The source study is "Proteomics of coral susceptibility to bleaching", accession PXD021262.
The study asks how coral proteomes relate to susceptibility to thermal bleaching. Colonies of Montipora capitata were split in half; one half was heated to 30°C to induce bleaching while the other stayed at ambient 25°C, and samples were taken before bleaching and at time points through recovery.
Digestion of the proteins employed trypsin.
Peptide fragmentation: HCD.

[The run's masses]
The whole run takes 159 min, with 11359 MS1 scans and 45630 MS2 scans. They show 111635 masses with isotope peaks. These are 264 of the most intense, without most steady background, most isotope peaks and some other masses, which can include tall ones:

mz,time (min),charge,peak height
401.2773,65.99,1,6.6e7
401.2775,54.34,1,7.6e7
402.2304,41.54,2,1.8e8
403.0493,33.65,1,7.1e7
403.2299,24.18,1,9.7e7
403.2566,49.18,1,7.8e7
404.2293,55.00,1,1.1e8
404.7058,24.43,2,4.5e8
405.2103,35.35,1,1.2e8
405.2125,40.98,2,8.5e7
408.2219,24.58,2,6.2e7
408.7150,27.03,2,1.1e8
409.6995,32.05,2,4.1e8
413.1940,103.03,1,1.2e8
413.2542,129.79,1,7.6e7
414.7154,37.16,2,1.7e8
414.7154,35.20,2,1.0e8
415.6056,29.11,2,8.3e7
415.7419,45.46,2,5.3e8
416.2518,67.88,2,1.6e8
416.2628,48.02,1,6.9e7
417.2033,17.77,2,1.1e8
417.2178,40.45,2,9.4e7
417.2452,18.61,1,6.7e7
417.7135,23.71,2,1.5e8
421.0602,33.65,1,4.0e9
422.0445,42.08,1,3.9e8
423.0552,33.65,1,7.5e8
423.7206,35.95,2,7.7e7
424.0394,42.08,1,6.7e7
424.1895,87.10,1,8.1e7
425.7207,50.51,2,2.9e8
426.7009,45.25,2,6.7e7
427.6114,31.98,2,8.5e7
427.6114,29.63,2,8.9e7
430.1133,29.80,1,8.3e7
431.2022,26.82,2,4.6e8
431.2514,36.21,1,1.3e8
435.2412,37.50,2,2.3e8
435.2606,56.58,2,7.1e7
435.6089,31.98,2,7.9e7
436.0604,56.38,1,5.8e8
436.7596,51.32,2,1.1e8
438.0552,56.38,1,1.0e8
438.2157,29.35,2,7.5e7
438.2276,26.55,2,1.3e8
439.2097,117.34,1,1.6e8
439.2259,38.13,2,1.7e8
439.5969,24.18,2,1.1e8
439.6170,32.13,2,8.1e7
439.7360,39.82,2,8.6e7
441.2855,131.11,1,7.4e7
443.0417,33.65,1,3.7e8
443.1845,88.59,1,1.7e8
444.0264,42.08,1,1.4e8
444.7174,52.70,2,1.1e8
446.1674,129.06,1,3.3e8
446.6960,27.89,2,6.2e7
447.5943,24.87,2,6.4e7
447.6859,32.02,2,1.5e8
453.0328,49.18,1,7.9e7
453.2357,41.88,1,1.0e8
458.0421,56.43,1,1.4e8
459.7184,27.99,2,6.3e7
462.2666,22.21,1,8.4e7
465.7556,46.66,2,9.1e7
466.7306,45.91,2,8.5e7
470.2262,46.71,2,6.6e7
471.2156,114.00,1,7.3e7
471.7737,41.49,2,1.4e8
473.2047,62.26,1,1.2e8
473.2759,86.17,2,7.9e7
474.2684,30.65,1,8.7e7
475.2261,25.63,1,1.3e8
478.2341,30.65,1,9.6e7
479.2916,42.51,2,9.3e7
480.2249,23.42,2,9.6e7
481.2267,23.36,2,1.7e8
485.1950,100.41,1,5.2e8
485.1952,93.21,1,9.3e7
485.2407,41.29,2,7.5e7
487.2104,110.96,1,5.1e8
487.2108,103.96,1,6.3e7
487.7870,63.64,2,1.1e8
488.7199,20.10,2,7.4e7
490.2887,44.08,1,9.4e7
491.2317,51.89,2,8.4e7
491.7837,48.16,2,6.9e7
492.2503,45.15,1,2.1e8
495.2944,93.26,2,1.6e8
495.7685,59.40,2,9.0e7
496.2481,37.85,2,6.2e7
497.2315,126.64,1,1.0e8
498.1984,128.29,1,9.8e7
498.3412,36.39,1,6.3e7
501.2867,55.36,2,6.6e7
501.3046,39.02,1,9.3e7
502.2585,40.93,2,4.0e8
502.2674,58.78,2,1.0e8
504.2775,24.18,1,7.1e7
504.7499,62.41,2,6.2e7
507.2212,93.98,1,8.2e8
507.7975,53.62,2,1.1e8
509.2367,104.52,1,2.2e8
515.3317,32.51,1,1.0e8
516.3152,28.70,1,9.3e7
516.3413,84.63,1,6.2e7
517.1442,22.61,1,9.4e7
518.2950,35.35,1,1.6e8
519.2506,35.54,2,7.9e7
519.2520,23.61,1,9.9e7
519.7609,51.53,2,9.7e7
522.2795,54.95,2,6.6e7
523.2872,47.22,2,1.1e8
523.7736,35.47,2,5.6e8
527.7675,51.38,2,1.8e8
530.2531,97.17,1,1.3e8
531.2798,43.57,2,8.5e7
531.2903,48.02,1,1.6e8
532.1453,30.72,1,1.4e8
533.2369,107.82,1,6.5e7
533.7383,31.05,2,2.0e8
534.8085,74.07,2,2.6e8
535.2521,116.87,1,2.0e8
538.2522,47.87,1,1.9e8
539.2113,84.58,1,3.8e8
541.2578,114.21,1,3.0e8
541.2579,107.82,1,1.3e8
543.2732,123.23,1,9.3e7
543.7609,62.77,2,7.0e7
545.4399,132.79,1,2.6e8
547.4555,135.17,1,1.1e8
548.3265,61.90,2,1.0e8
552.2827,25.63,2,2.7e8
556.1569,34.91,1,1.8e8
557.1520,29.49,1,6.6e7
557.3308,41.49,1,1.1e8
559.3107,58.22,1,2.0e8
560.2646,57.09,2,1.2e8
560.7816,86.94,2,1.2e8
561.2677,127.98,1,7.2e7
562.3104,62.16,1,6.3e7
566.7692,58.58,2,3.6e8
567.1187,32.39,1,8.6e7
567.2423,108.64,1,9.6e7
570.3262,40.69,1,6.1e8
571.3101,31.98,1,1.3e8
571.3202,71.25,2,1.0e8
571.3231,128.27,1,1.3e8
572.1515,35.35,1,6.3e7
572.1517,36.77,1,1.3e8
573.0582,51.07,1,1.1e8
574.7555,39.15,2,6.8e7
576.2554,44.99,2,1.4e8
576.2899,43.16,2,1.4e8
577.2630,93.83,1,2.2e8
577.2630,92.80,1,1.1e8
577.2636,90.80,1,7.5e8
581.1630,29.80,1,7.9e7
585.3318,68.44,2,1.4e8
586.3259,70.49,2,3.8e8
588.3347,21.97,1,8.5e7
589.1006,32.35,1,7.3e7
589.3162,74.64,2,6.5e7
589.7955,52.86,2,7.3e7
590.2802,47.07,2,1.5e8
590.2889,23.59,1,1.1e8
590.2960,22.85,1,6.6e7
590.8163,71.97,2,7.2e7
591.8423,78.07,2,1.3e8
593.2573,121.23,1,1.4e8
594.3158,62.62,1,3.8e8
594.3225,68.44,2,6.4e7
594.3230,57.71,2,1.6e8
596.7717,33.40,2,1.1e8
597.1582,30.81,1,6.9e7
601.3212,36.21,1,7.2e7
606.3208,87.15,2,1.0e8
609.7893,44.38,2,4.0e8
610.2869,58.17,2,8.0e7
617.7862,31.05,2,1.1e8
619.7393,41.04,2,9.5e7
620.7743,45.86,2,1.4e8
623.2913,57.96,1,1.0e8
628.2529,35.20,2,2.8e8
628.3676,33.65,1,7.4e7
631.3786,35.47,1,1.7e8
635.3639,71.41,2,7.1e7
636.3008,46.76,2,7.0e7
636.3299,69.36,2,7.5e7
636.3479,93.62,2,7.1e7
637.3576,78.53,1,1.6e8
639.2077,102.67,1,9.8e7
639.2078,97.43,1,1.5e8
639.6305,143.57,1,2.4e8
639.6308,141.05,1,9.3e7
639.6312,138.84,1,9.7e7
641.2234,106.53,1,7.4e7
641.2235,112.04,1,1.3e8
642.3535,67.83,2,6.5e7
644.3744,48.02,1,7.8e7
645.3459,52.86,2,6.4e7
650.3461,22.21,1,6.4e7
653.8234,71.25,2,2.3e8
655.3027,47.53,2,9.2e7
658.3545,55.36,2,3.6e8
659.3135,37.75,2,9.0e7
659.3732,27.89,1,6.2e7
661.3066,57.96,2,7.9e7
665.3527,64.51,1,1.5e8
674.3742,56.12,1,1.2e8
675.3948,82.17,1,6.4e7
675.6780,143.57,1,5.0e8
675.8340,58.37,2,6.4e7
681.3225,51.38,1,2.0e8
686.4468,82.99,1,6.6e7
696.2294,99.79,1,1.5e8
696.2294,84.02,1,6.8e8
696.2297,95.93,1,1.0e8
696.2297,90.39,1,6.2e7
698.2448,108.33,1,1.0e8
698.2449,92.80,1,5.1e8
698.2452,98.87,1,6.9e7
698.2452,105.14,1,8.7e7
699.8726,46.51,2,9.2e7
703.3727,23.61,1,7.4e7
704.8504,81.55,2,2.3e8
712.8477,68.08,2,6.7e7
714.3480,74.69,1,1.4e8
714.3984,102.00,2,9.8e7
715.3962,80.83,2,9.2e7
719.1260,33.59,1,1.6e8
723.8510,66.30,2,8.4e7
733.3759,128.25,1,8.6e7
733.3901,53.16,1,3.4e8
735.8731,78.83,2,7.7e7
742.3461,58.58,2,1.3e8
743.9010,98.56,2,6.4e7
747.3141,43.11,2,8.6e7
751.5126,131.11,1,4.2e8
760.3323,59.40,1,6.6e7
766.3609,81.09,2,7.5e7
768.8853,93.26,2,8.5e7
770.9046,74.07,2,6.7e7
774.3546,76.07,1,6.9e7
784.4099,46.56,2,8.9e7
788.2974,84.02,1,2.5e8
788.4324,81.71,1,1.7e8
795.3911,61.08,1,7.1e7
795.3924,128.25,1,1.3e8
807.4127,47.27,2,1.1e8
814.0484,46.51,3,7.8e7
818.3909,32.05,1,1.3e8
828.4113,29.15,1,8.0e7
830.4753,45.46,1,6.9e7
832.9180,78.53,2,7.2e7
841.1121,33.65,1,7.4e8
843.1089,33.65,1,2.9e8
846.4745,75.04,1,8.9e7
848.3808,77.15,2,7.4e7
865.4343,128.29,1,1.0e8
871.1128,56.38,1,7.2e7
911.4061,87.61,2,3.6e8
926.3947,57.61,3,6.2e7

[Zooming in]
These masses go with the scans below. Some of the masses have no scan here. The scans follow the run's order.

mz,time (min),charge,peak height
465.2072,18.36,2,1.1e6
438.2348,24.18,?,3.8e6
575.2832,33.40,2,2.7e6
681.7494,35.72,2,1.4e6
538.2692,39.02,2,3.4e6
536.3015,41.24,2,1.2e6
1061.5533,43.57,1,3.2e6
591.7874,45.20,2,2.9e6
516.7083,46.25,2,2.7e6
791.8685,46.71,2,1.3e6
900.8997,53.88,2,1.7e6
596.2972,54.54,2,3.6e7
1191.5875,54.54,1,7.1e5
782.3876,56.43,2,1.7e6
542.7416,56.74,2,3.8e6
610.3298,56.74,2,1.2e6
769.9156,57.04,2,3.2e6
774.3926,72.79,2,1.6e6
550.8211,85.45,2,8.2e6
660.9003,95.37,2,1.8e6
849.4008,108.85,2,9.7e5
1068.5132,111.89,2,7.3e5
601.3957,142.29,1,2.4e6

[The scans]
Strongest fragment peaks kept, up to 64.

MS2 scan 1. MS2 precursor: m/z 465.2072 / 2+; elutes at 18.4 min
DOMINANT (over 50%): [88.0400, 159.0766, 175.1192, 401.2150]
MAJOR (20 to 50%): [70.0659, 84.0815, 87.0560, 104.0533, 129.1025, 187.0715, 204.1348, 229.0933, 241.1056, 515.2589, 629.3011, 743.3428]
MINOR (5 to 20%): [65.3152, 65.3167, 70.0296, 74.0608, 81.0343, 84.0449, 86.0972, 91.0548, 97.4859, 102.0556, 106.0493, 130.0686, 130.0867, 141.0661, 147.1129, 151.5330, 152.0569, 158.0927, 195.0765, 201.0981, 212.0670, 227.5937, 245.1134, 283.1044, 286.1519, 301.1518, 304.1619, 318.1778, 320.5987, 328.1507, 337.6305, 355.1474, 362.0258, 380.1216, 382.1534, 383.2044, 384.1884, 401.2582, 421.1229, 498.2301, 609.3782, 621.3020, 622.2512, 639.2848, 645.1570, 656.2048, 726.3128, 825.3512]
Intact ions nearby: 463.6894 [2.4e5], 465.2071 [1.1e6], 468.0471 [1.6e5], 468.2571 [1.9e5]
Matched peaks:
175.1192  y1
304.1619  y2
401.2150  y3
515.2589  y4
629.3011  y5
743.3428  y6
187.0715  b2
158.0927  y1-NH3
286.1519  y2-H2O
383.2044  y3-H2O
384.1884  y3-NH3
498.2301  y4-NH3
726.3128  y6-NH3
283.1044  b3-H2O
88.0400  a1
159.0766  a2
201.0981  int(NN-CO)
229.0933  int(NN)
70.0659  imm(P)
84.0449  imm(E-H2O)
87.0560  imm(N)
102.0556  imm(E)
Match: DANNNPER
Confidence: 0.99

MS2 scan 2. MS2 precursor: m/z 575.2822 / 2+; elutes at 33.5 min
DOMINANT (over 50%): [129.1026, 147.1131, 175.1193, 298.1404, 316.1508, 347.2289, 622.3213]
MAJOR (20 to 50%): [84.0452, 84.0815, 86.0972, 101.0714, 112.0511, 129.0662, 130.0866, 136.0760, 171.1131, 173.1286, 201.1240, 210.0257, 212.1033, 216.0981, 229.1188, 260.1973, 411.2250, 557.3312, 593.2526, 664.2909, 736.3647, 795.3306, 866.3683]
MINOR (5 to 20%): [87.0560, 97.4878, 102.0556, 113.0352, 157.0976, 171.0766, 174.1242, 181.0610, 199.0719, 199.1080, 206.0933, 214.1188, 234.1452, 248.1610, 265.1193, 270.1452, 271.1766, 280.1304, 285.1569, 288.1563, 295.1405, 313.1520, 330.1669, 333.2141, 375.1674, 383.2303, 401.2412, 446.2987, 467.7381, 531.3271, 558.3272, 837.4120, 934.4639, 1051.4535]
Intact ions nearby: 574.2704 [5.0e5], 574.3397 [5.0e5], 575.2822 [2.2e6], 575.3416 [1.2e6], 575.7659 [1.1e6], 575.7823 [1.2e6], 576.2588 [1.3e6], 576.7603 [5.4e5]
Matched peaks:
147.1131  y1
248.1610  y2
411.2250  y3
622.3213  y5
736.3647  y6
837.4120  y7
934.4639  y8
467.7381  y8^2
216.0981  b2
313.1520  b3
129.1026  y1-H2O
130.0866  y1-NH3
199.0719  b2-NH3
295.1405  b3-H2O
285.1569  a3
375.1674  int(PNY)
84.0815  imm(K-NH3)
87.0560  imm(N)
136.0760  imm(Y)
Match: TNPTNPNYTK
Confidence: 0.99

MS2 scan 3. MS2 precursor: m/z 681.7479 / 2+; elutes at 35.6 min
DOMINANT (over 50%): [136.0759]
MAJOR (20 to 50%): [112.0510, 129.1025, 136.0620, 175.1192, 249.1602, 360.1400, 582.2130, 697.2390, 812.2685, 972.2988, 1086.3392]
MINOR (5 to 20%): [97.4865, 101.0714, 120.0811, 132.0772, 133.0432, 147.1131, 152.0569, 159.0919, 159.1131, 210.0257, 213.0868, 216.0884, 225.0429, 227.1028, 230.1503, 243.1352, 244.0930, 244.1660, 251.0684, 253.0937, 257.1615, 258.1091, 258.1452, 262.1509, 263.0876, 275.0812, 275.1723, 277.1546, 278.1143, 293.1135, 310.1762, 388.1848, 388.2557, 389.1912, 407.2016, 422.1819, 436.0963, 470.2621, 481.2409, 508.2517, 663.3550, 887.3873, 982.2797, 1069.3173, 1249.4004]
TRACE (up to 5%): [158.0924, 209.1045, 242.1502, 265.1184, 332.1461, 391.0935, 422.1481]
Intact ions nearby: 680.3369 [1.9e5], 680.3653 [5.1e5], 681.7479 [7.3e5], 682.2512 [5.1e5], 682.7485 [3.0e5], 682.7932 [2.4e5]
Matched peaks:
175.1192  y1
262.1509  y2
422.1819  y3
582.2130  y4
697.2390  y5
812.2685  y6
972.2988  y7
1086.3392  y8
1249.4004  y9
277.1546  b2
158.0924  y1-NH3
1069.3173  y8-NH3
249.1602  a2
275.0812  int(NC(cam))
278.1143  int(YN)
391.0935  int(C(cam)DD)
436.0963  int(DC(cam)C(cam))
133.0432  imm(C(cam))
136.0759  imm(Y)
Match: IYNC(cam)DDC(cam)C(cam)SR
Confidence: 0.99

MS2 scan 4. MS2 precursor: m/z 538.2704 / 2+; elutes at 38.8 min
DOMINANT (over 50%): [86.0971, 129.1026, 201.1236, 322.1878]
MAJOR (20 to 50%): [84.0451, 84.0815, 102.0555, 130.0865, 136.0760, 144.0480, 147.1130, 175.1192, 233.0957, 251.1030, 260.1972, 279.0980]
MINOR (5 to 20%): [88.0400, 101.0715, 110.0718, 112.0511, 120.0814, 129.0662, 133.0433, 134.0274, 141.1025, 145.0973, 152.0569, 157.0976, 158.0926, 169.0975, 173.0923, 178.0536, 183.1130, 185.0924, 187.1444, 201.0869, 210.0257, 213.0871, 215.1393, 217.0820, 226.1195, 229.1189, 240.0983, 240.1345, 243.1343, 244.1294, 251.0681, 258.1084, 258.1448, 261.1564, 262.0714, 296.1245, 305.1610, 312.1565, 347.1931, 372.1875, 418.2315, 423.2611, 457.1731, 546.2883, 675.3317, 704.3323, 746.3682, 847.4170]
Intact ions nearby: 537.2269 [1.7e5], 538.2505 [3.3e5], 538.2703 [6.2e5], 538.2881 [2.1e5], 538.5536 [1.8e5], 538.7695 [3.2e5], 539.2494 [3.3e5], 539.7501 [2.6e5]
Matched peaks:
147.1130  y1
347.1931  y3
418.2315  y4
546.2883  y5
675.3317  y6
746.3682  y7
847.4170  y8
229.1189  b2
129.1026  y1-H2O
130.0865  y1-NH3
258.1448  y2-H2O
312.1565  b3-H2O
88.0400  a1
201.1236  a2
84.0451  imm(E-H2O)
84.0815  imm(K-NH3)
86.0971  imm(L/I)
101.0715  imm(Q)
102.0555  imm(E)
Match: DLTAEQAAEK
Confidence: 0.99

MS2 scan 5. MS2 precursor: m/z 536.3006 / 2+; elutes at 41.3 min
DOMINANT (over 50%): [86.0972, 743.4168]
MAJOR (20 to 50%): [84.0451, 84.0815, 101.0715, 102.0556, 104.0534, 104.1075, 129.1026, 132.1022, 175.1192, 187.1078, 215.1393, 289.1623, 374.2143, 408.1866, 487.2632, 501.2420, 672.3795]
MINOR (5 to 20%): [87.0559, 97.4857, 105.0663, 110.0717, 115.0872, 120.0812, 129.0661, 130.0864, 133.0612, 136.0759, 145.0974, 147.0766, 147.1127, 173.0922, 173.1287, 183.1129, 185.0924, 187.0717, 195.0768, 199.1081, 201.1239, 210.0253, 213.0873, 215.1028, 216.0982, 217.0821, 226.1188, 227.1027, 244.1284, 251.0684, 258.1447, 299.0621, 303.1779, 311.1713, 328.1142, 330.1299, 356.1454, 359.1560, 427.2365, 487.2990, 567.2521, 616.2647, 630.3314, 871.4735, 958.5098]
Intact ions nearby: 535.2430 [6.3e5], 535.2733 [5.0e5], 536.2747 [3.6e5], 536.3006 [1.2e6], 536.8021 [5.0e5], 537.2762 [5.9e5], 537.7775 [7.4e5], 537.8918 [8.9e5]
Matched peaks:
175.1192  y1
303.1779  y2
374.2143  y3
487.2990  y4
672.3795  y6
743.4168  y7
871.4735  y8
958.5098  y9
201.1239  b2
183.1129  b2-H2O
311.1713  b3-H2O
173.1287  a2
84.0451  imm(Q-NH3)
86.0972  imm(L/I)
101.0715  imm(Q)
Match: LSQAGQLAQR
Confidence: 0.99

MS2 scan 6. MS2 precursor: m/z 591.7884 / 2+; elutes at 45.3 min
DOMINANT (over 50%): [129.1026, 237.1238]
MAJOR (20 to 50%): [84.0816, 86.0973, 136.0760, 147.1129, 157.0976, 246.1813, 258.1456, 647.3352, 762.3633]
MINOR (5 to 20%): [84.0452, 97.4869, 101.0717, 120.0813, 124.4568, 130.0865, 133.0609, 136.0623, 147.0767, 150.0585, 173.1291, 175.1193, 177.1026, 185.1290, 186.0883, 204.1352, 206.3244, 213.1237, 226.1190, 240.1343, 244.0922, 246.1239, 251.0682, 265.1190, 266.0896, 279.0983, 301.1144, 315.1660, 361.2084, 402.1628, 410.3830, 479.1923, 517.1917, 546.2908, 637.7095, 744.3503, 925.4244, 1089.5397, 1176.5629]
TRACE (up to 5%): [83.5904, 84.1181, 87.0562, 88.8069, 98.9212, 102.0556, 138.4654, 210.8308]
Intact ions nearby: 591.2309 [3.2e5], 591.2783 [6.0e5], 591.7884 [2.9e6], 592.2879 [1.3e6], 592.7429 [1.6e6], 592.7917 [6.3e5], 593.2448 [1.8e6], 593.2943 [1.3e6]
Matched peaks:
147.1129  y1
246.1813  y2
361.2084  y3
546.2908  y6
647.3352  y7
762.3633  y8
925.4244  y9
157.0976  b2
258.1456  b3
130.0865  y1-NH3
315.1660  y7-H2O^2
744.3503  y8-H2O
240.1343  b3-H2O
129.1026  a2
186.0883  int(GGA)
237.1238  int(TY-CO)
244.0922  int(GAD)
265.1190  int(TY)
279.0983  int(YD)
301.1144  int(GGAD)
84.0816  imm(K-NH3)
136.0760  imm(Y)
Match: GVTYDTGGADVK
Confidence: 0.99

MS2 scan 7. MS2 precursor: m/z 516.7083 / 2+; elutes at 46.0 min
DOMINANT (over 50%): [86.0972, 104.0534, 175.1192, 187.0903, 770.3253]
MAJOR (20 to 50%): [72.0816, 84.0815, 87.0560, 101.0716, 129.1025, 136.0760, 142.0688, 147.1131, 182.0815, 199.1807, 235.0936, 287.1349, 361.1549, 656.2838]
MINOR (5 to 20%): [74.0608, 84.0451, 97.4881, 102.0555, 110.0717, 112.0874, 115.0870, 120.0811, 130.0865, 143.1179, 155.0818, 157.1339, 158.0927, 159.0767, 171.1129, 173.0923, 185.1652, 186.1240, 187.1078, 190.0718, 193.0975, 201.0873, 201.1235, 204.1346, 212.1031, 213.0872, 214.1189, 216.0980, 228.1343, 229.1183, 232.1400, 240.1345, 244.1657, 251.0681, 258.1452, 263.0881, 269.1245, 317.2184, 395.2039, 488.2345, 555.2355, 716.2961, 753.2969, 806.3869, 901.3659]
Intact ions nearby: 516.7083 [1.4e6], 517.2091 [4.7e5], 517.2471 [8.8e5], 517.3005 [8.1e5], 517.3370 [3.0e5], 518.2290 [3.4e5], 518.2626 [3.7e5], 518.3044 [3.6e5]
Matched peaks:
175.1192  y1
232.1400  y2
395.2039  y3
555.2355  y4
656.2838  y5
770.3253  y6
901.3659  y7
263.0881  b2
158.0927  y1-NH3
753.2969  y6-NH3
235.0936  a2
74.0608  imm(T)
87.0560  imm(N)
104.0534  imm(M)
112.0874  imm(R-NH3)
136.0760  imm(Y)
Match: MMNTC(cam)YGR
Confidence: 0.99

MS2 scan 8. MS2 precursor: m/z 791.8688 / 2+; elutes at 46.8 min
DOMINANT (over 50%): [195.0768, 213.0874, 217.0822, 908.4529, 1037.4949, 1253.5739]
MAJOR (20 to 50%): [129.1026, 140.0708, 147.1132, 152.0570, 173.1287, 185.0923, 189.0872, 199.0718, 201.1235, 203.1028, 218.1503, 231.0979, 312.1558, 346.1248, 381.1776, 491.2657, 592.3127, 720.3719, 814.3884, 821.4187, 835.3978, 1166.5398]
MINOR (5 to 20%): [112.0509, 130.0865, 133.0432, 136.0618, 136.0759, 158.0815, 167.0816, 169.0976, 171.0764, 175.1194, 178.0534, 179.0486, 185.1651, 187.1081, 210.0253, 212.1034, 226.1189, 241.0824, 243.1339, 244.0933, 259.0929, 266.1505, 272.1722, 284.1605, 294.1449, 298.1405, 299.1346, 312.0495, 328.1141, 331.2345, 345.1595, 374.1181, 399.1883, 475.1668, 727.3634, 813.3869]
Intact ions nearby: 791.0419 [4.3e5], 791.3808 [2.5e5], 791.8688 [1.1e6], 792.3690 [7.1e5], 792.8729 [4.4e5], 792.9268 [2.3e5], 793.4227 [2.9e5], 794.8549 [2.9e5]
Matched peaks:
147.1132  y1
218.1503  y2
331.2345  y3
491.2657  y4
592.3127  y5
720.3719  y6
821.4187  y7
908.4529  y8
1037.4949  y9
1166.5398  y10
1253.5739  y11
231.0979  b2
129.1026  y1-H2O
130.0865  y1-NH3
201.1235  y2-NH3
213.0874  b2-H2O
312.1558  b3-H2O
399.1883  b4-H2O
203.1028  a2
169.0976  int(VS-H2O)
171.0764  int(ST-H2O)
187.1081  int(VS)
189.0872  int(ST)
199.0718  int(SE-H2O)
217.0822  int(SE)
241.0824  int(EE-H2O)
259.0929  int(EE)
328.1141  int(SEE-H2O)
345.1595  int(C(cam)LA)
346.1248  int(SEE)
133.0432  imm(C(cam))
Match: ETVSEESTQTC(cam)LAK
Confidence: 0.99

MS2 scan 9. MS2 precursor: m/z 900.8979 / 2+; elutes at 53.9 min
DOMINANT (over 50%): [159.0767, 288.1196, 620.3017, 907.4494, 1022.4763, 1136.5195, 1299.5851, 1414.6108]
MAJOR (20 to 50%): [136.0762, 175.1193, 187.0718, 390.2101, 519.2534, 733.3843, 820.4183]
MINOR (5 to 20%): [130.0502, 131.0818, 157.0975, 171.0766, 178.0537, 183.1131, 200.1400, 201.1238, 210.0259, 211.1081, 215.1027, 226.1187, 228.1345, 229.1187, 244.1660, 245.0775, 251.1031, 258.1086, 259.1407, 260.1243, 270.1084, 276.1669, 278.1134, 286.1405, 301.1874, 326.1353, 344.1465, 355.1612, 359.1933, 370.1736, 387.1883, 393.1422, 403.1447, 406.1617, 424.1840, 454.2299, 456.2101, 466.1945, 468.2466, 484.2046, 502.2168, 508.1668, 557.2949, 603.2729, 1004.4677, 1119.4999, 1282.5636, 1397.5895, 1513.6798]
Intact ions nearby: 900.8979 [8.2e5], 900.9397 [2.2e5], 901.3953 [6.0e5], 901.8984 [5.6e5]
Matched peaks:
175.1193  y1
276.1669  y2
390.2101  y3
519.2534  y4
620.3017  y5
733.3843  y6
820.4183  y7
907.4494  y8
454.2299  y8^2
1022.4763  y9
1136.5195  y10
1299.5851  y11
1414.6108  y12
1513.6798  y13
159.0767  b2
288.1196  b3
387.1883  b4
502.2168  b5
259.1407  y2-NH3
603.2729  y5-NH3
1004.4677  y9-H2O
1119.4999  y10-NH3
1397.5895  y12-NH3
270.1084  b3-H2O
484.2046  b5-H2O
131.0818  a2
260.1243  a3
359.1933  a4
183.1131  int(SI-H2O)
187.0718  int(GE)
201.1238  int(SI)
211.1081  int(EV-H2O)
215.1027  int(VD)
229.1187  int(EV)
278.1134  int(YN)
286.1405  int(GEV)
326.1353  int(EVD-H2O)
344.1465  int(EVD)
393.1422  int(DYN)
508.1668  int(DYND)
136.0762  imm(Y)
Match: TGEVDYNDSSITENTR
Confidence: 0.99

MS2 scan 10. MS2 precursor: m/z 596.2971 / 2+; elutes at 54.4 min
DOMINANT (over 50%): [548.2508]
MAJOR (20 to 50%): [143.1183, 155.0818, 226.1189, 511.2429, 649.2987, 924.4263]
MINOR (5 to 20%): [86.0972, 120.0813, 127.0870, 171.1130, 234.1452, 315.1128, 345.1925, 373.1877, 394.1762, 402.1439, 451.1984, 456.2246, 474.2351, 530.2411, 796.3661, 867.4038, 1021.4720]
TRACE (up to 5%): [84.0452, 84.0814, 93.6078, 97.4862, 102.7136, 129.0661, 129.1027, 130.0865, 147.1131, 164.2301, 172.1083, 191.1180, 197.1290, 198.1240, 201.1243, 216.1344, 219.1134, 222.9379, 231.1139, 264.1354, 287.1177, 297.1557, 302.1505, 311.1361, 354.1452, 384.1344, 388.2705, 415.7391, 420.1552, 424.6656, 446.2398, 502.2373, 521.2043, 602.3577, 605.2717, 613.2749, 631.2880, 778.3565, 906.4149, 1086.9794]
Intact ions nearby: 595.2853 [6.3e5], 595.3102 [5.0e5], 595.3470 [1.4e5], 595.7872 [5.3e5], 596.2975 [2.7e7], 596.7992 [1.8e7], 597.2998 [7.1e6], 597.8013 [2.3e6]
Matched peaks:
147.1131  y1
234.1452  y2
394.1762  y3
451.1984  y4
548.2508  y5
649.2987  y6
796.3661  y7
867.4038  y8
924.4263  y9
1021.4720  y10
511.2429  y10^2
171.1130  b2
129.1027  y1-H2O
130.0865  y1-NH3
216.1344  y2-H2O
530.2411  y5-H2O
631.2880  y6-H2O
778.3565  y7-H2O
906.4149  y9-H2O
502.2373  y10-H2O^2
143.1183  a2
127.0870  int(PG-CO)
129.0661  int(GA)
155.0818  int(PG)
191.1180  int(AF-CO)
197.1290  int(VP)
219.1134  int(AF)
226.1189  int(PGA)
315.1128  int(PGC(cam))
373.1877  int(PGAF)
402.1439  int(PGC(cam)S)
474.2351  int(PGAFT)
84.0814  imm(K-NH3)
120.0813  imm(F)
Match: AVPGAFTPGC(cam)SK
Confidence: 0.99

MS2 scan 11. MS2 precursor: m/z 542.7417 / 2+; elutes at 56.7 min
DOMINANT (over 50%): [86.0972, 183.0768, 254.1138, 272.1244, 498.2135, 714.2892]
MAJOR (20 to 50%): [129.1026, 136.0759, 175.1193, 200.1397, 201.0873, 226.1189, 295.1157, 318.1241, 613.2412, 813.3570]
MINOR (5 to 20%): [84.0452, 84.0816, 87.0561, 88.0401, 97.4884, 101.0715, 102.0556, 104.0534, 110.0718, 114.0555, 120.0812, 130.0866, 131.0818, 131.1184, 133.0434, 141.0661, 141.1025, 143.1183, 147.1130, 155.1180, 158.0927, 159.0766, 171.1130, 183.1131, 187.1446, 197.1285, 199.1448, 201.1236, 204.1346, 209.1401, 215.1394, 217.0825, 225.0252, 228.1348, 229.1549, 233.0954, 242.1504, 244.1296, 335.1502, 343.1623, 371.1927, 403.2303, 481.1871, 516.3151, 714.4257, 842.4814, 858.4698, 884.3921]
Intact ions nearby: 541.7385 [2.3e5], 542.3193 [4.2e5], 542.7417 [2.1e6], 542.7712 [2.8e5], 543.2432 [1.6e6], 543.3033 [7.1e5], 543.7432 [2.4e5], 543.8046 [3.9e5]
Matched peaks:
175.1193  y1
335.1502  y2
498.2135  y3
613.2412  y4
714.2892  y5
813.3570  y6
884.3921  y7
114.0555  b1
201.0873  b2
272.1244  b3
371.1927  b4
158.0927  y1-NH3
318.1241  y2-NH3
481.1871  y3-NH3
183.0768  b2-H2O
254.1138  b3-H2O
244.1296  a3
131.0818  int(SA-CO)
141.0661  int(SA-H2O)
143.1183  int(AV-CO)
159.0766  int(SA)
171.1130  int(AV)
183.1131  int(VT-H2O)
201.1236  int(VT)
217.0825  int(TD)
88.0401  imm(D)
133.0434  imm(C(cam))
136.0759  imm(Y)
Match: (ac)-ASAVTDYC(cam)R
Confidence: 0.99

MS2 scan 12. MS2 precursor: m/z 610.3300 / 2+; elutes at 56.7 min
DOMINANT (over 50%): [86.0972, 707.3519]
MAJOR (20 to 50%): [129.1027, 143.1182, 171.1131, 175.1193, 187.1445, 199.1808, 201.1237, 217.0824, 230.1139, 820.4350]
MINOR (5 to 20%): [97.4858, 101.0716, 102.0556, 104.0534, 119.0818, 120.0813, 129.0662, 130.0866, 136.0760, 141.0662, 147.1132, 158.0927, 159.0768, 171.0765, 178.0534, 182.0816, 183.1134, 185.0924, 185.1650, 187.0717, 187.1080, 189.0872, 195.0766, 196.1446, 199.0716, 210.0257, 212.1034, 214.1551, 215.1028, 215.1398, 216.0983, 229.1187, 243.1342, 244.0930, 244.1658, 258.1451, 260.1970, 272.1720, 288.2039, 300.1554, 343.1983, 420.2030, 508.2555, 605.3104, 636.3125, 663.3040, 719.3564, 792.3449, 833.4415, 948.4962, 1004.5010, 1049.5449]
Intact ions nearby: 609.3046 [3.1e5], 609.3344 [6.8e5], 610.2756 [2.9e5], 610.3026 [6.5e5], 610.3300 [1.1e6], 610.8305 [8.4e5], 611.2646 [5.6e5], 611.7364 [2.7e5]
Matched peaks:
175.1193  y1
508.2555  y4
636.3125  y5
707.3519  y6
820.4350  y7
948.4962  y8
1049.5449  y9
171.1131  b2
158.0927  y1-NH3
143.1182  a2
244.1658  a3
343.1983  int(TQL)
86.0972  imm(L/I)
101.0716  imm(Q)
104.0534  imm(M)
Match: AVTQLAQTTMR
Confidence: 0.99

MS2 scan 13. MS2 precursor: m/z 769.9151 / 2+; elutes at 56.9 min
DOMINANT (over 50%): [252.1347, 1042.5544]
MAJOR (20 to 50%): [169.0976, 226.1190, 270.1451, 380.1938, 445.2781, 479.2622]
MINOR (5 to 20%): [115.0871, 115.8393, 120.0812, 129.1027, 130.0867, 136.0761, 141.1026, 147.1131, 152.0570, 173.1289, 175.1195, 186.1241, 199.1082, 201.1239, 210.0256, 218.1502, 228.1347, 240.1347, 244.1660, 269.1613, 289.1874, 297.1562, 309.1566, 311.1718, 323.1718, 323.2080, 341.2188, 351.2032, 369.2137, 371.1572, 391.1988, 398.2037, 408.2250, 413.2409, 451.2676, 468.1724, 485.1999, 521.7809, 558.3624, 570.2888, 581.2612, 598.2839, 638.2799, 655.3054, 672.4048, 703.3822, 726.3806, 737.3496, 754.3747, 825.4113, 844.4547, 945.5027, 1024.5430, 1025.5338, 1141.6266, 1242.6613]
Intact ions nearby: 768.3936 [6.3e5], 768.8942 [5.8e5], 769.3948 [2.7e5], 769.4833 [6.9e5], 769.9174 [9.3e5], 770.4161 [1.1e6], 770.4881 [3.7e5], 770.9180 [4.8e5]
Matched peaks:
147.1131  y1
218.1502  y2
289.1874  y3
445.2781  y5
558.3624  y6
672.4048  y7
844.4547  y9
945.5027  y10
1042.5544  y11
521.7809  y11^2
1141.6266  y12
1242.6613  y13
226.1190  b3
297.1562  b4
398.2037  b5
129.1027  y1-H2O
130.0867  y1-NH3
201.1239  y2-NH3
1024.5430  y11-H2O
1025.5338  y11-NH3
380.1938  b5-H2O
479.2622  b6-H2O
269.1613  a4
228.1347  int(GVA)
240.1347  int(APA)
252.1347  int(PAT-H2O)
270.1451  int(PAT)
341.2188  int(IGVA)
369.2137  int(PATV)
371.1572  int(PTGD)
485.1999  int(PTGDN)
598.2839  int(PTGDNI)
Match: GAPATVPTGDNIGVAAK
Confidence: 0.99

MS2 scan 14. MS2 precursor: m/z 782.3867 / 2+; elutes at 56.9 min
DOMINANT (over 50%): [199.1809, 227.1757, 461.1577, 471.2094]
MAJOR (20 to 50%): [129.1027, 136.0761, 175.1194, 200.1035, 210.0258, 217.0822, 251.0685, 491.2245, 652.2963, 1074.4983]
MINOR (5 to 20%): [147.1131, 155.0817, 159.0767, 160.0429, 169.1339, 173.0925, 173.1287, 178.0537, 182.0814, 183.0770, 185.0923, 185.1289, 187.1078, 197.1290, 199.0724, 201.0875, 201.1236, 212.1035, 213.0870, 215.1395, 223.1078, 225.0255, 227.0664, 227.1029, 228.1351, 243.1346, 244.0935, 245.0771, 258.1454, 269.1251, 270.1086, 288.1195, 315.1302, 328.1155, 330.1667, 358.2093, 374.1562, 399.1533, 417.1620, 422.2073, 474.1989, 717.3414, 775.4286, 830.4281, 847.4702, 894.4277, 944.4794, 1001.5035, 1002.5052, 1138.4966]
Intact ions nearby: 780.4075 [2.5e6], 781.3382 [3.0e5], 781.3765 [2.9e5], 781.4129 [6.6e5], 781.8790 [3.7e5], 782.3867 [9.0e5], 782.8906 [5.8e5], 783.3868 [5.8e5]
Matched peaks:
147.1131  y1
422.2073  y3
652.2963  y5
894.4277  y7
1138.4966  y9
227.1757  b2
129.1027  y1-H2O
258.1454  y2-NH3
358.2093  y3-CH4SO
717.3414  y6-CH4SO
830.4281  y7-CH4SO
1074.4983  y9-CH4SO
199.1809  a2
Match: ILAQDEIETEM(ox)QK
Confidence: 0.99

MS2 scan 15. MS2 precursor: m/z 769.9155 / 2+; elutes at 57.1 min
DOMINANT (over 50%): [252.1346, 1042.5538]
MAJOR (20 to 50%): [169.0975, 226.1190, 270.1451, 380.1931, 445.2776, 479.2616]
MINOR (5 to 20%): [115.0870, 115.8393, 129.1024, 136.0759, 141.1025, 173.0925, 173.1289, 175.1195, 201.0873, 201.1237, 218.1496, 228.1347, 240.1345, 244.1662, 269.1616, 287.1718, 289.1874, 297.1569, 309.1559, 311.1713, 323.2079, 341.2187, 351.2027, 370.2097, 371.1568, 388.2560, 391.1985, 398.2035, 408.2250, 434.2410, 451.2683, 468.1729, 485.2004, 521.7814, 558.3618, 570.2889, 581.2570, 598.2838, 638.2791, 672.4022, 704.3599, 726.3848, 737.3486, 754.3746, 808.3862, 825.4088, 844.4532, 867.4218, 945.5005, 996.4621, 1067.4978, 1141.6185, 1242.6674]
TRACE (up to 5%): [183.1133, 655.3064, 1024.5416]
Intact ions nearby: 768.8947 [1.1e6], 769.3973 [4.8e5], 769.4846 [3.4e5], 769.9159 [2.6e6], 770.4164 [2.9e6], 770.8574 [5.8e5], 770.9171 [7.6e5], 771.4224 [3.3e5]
The same precursor as scan 13 and at about the same time. The peaks in common include that scan's y6, y7, y9, y10, y11, y11^2, y12 and y13.
Matched peaks:
218.1496  y2
289.1874  y3
388.2560  y4
445.2776  y5
558.3618  y6
672.4022  y7
844.4532  y9
945.5005  y10
1042.5538  y11
521.7814  y11^2
1141.6185  y12
1242.6674  y13
226.1190  b3
297.1569  b4
398.2035  b5
867.4218  b10
129.1024  y1-H2O
201.1237  y2-NH3
1024.5416  y11-H2O
380.1931  b5-H2O
479.2616  b6-H2O
269.1616  a4
370.2097  a5
228.1347  int(GVA)
240.1345  int(APA)
252.1346  int(PAT-H2O)
270.1451  int(PAT)
341.2187  int(IGVA)
371.1568  int(PTGD)
485.2004  int(PTGDN)
598.2838  int(PTGDNI)
Match: GAPATVPTGDNIGVAAK
Confidence: 0.99

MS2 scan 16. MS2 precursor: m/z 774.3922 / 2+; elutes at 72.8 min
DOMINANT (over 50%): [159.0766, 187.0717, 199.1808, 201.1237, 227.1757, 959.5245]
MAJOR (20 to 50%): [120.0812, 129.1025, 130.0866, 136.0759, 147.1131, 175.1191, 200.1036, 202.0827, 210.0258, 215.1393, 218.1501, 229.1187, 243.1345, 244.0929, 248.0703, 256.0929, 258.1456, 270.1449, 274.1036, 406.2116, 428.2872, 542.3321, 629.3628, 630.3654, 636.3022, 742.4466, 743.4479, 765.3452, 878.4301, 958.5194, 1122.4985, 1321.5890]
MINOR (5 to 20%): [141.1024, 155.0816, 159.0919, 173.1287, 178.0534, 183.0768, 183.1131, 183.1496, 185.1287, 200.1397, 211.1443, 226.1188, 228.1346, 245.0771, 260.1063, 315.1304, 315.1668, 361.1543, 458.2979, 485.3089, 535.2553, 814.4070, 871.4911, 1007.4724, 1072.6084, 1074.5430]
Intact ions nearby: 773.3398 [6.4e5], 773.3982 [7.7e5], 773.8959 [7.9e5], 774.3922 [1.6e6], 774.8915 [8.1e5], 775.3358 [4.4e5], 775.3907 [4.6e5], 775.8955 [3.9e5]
Compared with scan 14, this peptide measures about 15.99 Da lighter. The peaks in common include that scan's b2 and y1. Shifted by that mass: that scan's y3 to 406.2116, y5 to 636.3022, y7 to 878.4301, y9 to 1122.4985.
Matched peaks:
147.1131  y1
406.2116  y3
535.2553  y4
636.3022  y5
765.3452  y6
878.4301  y7
1007.4724  y8
1122.4985  y9
1321.5890  y11
227.1757  b2
129.1025  y1-H2O
130.0866  y1-NH3
258.1456  y2-NH3
199.1808  a2
315.1304  int(AQD)
Match: ILAQDEIETEMQK
Confidence: 0.90

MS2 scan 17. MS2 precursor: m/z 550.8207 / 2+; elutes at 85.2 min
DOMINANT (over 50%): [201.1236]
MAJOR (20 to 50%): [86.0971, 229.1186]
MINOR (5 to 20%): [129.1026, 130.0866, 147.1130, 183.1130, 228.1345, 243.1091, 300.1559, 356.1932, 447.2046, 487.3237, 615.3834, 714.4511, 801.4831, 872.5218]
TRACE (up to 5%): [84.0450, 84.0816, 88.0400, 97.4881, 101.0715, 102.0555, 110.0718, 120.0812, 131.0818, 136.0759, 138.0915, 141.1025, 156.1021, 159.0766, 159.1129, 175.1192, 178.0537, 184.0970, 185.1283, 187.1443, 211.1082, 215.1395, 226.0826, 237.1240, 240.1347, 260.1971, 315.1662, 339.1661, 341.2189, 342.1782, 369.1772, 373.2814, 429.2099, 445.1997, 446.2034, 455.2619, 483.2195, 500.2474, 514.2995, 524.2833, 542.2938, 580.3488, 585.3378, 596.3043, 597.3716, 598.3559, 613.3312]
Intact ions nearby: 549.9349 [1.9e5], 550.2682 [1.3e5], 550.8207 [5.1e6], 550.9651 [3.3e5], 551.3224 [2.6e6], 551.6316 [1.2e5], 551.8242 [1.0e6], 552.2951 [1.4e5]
Matched peaks:
147.1130  y1
260.1971  y2
373.2814  y3
487.3237  y4
615.3834  y5
714.4511  y6
801.4831  y7
872.5218  y8
229.1186  b2
300.1559  b3
129.1026  y1-H2O
130.0866  y1-NH3
598.3559  y5-NH3
211.1082  b2-H2O
369.1772  b4-H2O
596.3043  b6-H2O
88.0400  a1
201.1236  a2
131.0818  int(AS-CO)
159.0766  int(AS)
185.1283  int(LA)
228.1345  int(VQ)
243.1091  int(QN)
315.1662  int(SVQ)
341.2189  int(NLL)
342.1782  int(VQN)
356.1932  int(QNL)
429.2099  int(SVQN)
455.2619  int(VQNL)
84.0450  imm(Q-NH3)
84.0816  imm(K-NH3)
86.0971  imm(L/I)
101.0715  imm(Q)
Match: DLASVQNLLK
Confidence: 0.99

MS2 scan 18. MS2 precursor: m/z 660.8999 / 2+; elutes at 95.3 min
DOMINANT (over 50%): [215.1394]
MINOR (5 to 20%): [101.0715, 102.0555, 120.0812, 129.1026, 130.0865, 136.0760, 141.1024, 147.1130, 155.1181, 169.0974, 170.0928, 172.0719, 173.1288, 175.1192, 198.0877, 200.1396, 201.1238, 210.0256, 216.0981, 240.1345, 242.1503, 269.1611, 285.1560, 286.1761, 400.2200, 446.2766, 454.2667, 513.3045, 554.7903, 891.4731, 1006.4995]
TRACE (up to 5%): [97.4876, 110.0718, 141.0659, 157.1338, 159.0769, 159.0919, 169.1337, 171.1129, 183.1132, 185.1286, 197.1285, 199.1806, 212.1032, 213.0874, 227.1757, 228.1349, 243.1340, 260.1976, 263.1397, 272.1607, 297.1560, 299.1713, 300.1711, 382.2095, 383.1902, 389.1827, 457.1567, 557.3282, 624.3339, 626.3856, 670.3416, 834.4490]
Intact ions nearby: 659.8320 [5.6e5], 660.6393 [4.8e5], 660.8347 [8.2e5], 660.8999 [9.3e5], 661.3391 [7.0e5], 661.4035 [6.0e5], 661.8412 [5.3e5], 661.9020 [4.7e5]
Matched peaks:
215.1394  y2
286.1761  y3
454.2667  y5
242.1503  b2
400.2200  b4
513.3045  b5
197.1285  y2-H2O
382.2095  b4-H2O
383.1902  b4-NH3
624.3339  b6-NH3
240.1345  int(PAA)
272.1607  int(TGL)
299.1713  int(GLQ)
101.0715  imm(Q)
Match: LQTGLQLIPAAPV
Confidence: 0.98

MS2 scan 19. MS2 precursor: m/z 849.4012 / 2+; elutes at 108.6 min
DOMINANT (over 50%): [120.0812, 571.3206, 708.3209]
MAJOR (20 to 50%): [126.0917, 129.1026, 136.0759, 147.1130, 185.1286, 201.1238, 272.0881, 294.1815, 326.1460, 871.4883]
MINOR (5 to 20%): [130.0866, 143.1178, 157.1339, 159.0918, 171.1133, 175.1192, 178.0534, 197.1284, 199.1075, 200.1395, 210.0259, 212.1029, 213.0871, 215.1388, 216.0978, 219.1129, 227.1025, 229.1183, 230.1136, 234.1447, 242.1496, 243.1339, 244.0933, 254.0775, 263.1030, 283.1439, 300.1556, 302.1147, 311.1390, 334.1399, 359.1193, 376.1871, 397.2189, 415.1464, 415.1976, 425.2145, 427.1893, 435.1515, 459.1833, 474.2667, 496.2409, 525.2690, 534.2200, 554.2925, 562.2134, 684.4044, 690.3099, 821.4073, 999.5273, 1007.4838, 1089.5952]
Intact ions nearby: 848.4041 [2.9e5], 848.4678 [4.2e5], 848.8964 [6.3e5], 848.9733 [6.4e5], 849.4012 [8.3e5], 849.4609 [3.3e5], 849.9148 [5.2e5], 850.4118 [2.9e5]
Matched peaks:
147.1130  y1
294.1815  y2
496.2409  y4
708.3209  y6
821.4073  y7
1007.4838  y8
185.1286  b2
690.3099  b6
129.1026  y1-H2O
130.0866  y1-NH3
157.1339  a2
334.1399  int(AFD)
359.1193  int(DQD)
415.1464  int(PDSD)
415.1976  int(DWI)
562.2134  int(PDSDF)
120.0812  imm(F)
159.0918  imm(W)
Match: LAFDQDWIPDSDFK isolated at M+1
Confidence: 0.99

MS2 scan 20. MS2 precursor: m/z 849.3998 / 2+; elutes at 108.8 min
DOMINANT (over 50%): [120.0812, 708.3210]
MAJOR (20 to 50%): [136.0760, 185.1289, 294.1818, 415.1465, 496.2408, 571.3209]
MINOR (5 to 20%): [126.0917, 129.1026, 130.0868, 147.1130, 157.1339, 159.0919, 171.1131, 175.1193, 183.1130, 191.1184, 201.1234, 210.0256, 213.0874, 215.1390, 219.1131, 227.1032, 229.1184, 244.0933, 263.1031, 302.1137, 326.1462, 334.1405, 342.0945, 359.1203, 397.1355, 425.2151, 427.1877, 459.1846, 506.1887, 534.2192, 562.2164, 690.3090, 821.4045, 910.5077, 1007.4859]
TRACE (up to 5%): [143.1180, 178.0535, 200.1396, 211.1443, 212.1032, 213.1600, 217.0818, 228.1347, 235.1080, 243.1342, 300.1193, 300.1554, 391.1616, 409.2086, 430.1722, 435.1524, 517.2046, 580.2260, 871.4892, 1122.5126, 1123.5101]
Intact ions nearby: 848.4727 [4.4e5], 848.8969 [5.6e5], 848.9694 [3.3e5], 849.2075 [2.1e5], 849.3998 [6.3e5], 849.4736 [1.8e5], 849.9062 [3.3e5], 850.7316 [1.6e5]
Matched peaks:
147.1130  y1
294.1818  y2
409.2086  y3
496.2408  y4
708.3210  y6
821.4045  y7
1007.4859  y8
1122.5126  y9
185.1289  b2
690.3090  b6
129.1026  y1-H2O
130.0868  y1-NH3
157.1339  a2
191.1184  int(AF-CO)
211.1443  int(IP)
213.0874  int(PD)
219.1131  int(AF)
235.1080  int(FD-CO)
244.0933  int(DQ)
263.1031  int(FD)
300.1193  int(PDS)
302.1137  int(DW)
334.1405  int(AFD)
359.1203  int(DQD)
391.1616  int(FDQ)
415.1465  int(PDSD)
430.1722  int(QDW)
506.1887  int(FDQD)
562.2164  int(PDSDF)
120.0812  imm(F)
159.0919  imm(W)
1123.5101  y9 isotope
Match: LAFDQDWIPDSDFK isolated at M+1
Confidence: 0.99

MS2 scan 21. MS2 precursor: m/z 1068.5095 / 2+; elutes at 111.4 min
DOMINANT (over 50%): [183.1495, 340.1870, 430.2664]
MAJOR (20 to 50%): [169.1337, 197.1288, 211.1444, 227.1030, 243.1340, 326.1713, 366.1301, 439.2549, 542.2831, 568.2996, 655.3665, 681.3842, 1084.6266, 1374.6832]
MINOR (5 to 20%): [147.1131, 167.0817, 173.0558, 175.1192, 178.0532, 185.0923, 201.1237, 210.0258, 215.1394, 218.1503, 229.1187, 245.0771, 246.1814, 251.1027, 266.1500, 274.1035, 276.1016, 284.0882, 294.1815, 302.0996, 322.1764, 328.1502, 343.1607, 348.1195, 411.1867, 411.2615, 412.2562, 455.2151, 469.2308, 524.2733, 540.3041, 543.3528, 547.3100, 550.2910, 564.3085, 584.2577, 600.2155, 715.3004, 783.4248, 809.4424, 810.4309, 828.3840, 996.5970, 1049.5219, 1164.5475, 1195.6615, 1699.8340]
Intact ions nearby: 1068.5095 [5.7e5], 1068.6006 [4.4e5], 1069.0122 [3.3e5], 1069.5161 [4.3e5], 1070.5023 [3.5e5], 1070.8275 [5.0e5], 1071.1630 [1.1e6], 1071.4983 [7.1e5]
Matched peaks:
147.1131  y1
218.1503  y2
547.3100  y5
1049.5219  y9
1164.5475  y10
1374.6832  y12
1699.8340  y15
251.1027  b2
366.1301  b3
201.1237  y2-NH3
348.1195  b3-H2O
Match: YSDAPVEPLDEEMLSELAK
Confidence: 0.99

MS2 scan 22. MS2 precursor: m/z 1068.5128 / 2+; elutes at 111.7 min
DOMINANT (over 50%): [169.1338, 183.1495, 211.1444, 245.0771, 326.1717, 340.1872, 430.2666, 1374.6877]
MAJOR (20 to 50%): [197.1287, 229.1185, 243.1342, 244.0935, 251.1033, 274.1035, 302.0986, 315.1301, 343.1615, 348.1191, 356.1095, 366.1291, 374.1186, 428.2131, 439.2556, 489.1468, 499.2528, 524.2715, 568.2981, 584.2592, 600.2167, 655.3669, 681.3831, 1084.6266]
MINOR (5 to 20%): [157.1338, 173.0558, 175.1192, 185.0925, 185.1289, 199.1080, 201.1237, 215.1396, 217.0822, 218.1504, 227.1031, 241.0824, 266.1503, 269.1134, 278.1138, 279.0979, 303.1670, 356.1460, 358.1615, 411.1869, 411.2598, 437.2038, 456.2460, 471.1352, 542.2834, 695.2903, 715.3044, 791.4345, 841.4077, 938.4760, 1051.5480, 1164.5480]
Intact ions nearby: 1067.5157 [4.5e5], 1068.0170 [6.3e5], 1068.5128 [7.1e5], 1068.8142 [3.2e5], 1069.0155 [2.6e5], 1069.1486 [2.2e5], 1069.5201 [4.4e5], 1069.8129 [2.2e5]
The same precursor as scan 21 and at about the same time. Shared peaks include that scan's b2, b3, y2, y10 and y12.
Matched peaks:
218.1504  y2
791.4345  y7
1164.5480  y10
1374.6877  y12
251.1033  b2
366.1291  b3
201.1237  y2-NH3
348.1191  b3-H2O
Match: YSDAPVEPLDEEMLSELAK
Confidence: 0.90

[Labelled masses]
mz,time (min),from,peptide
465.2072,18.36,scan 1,DANNNPER
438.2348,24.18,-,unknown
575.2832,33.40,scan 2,TNPTNPNYTK
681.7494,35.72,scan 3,IYNC(cam)DDC(cam)C(cam)SR
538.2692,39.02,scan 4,DLTAEQAAEK
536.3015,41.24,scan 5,LSQAGQLAQR
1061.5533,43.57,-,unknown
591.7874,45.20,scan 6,GVTYDTGGADVK
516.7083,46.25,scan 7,MMNTC(cam)YGR
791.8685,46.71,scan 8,ETVSEESTQTC(cam)LAK
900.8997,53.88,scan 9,TGEVDYNDSSITENTR
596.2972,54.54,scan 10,AVPGAFTPGC(cam)SK
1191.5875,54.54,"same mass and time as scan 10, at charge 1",AVPGAFTPGC(cam)SK
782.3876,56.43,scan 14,ILAQDEIETEM(ox)QK
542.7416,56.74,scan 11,(ac)-ASAVTDYC(cam)R
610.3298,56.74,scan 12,AVTQLAQTTMR
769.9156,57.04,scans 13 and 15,GAPATVPTGDNIGVAAK
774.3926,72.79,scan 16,ILAQDEIETEMQK
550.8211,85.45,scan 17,DLASVQNLLK
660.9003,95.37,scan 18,LQTGLQLIPAAPV
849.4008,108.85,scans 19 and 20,LAFDQDWIPDSDFK isolated at M+1
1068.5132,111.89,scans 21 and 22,YSDAPVEPLDEEMLSELAK
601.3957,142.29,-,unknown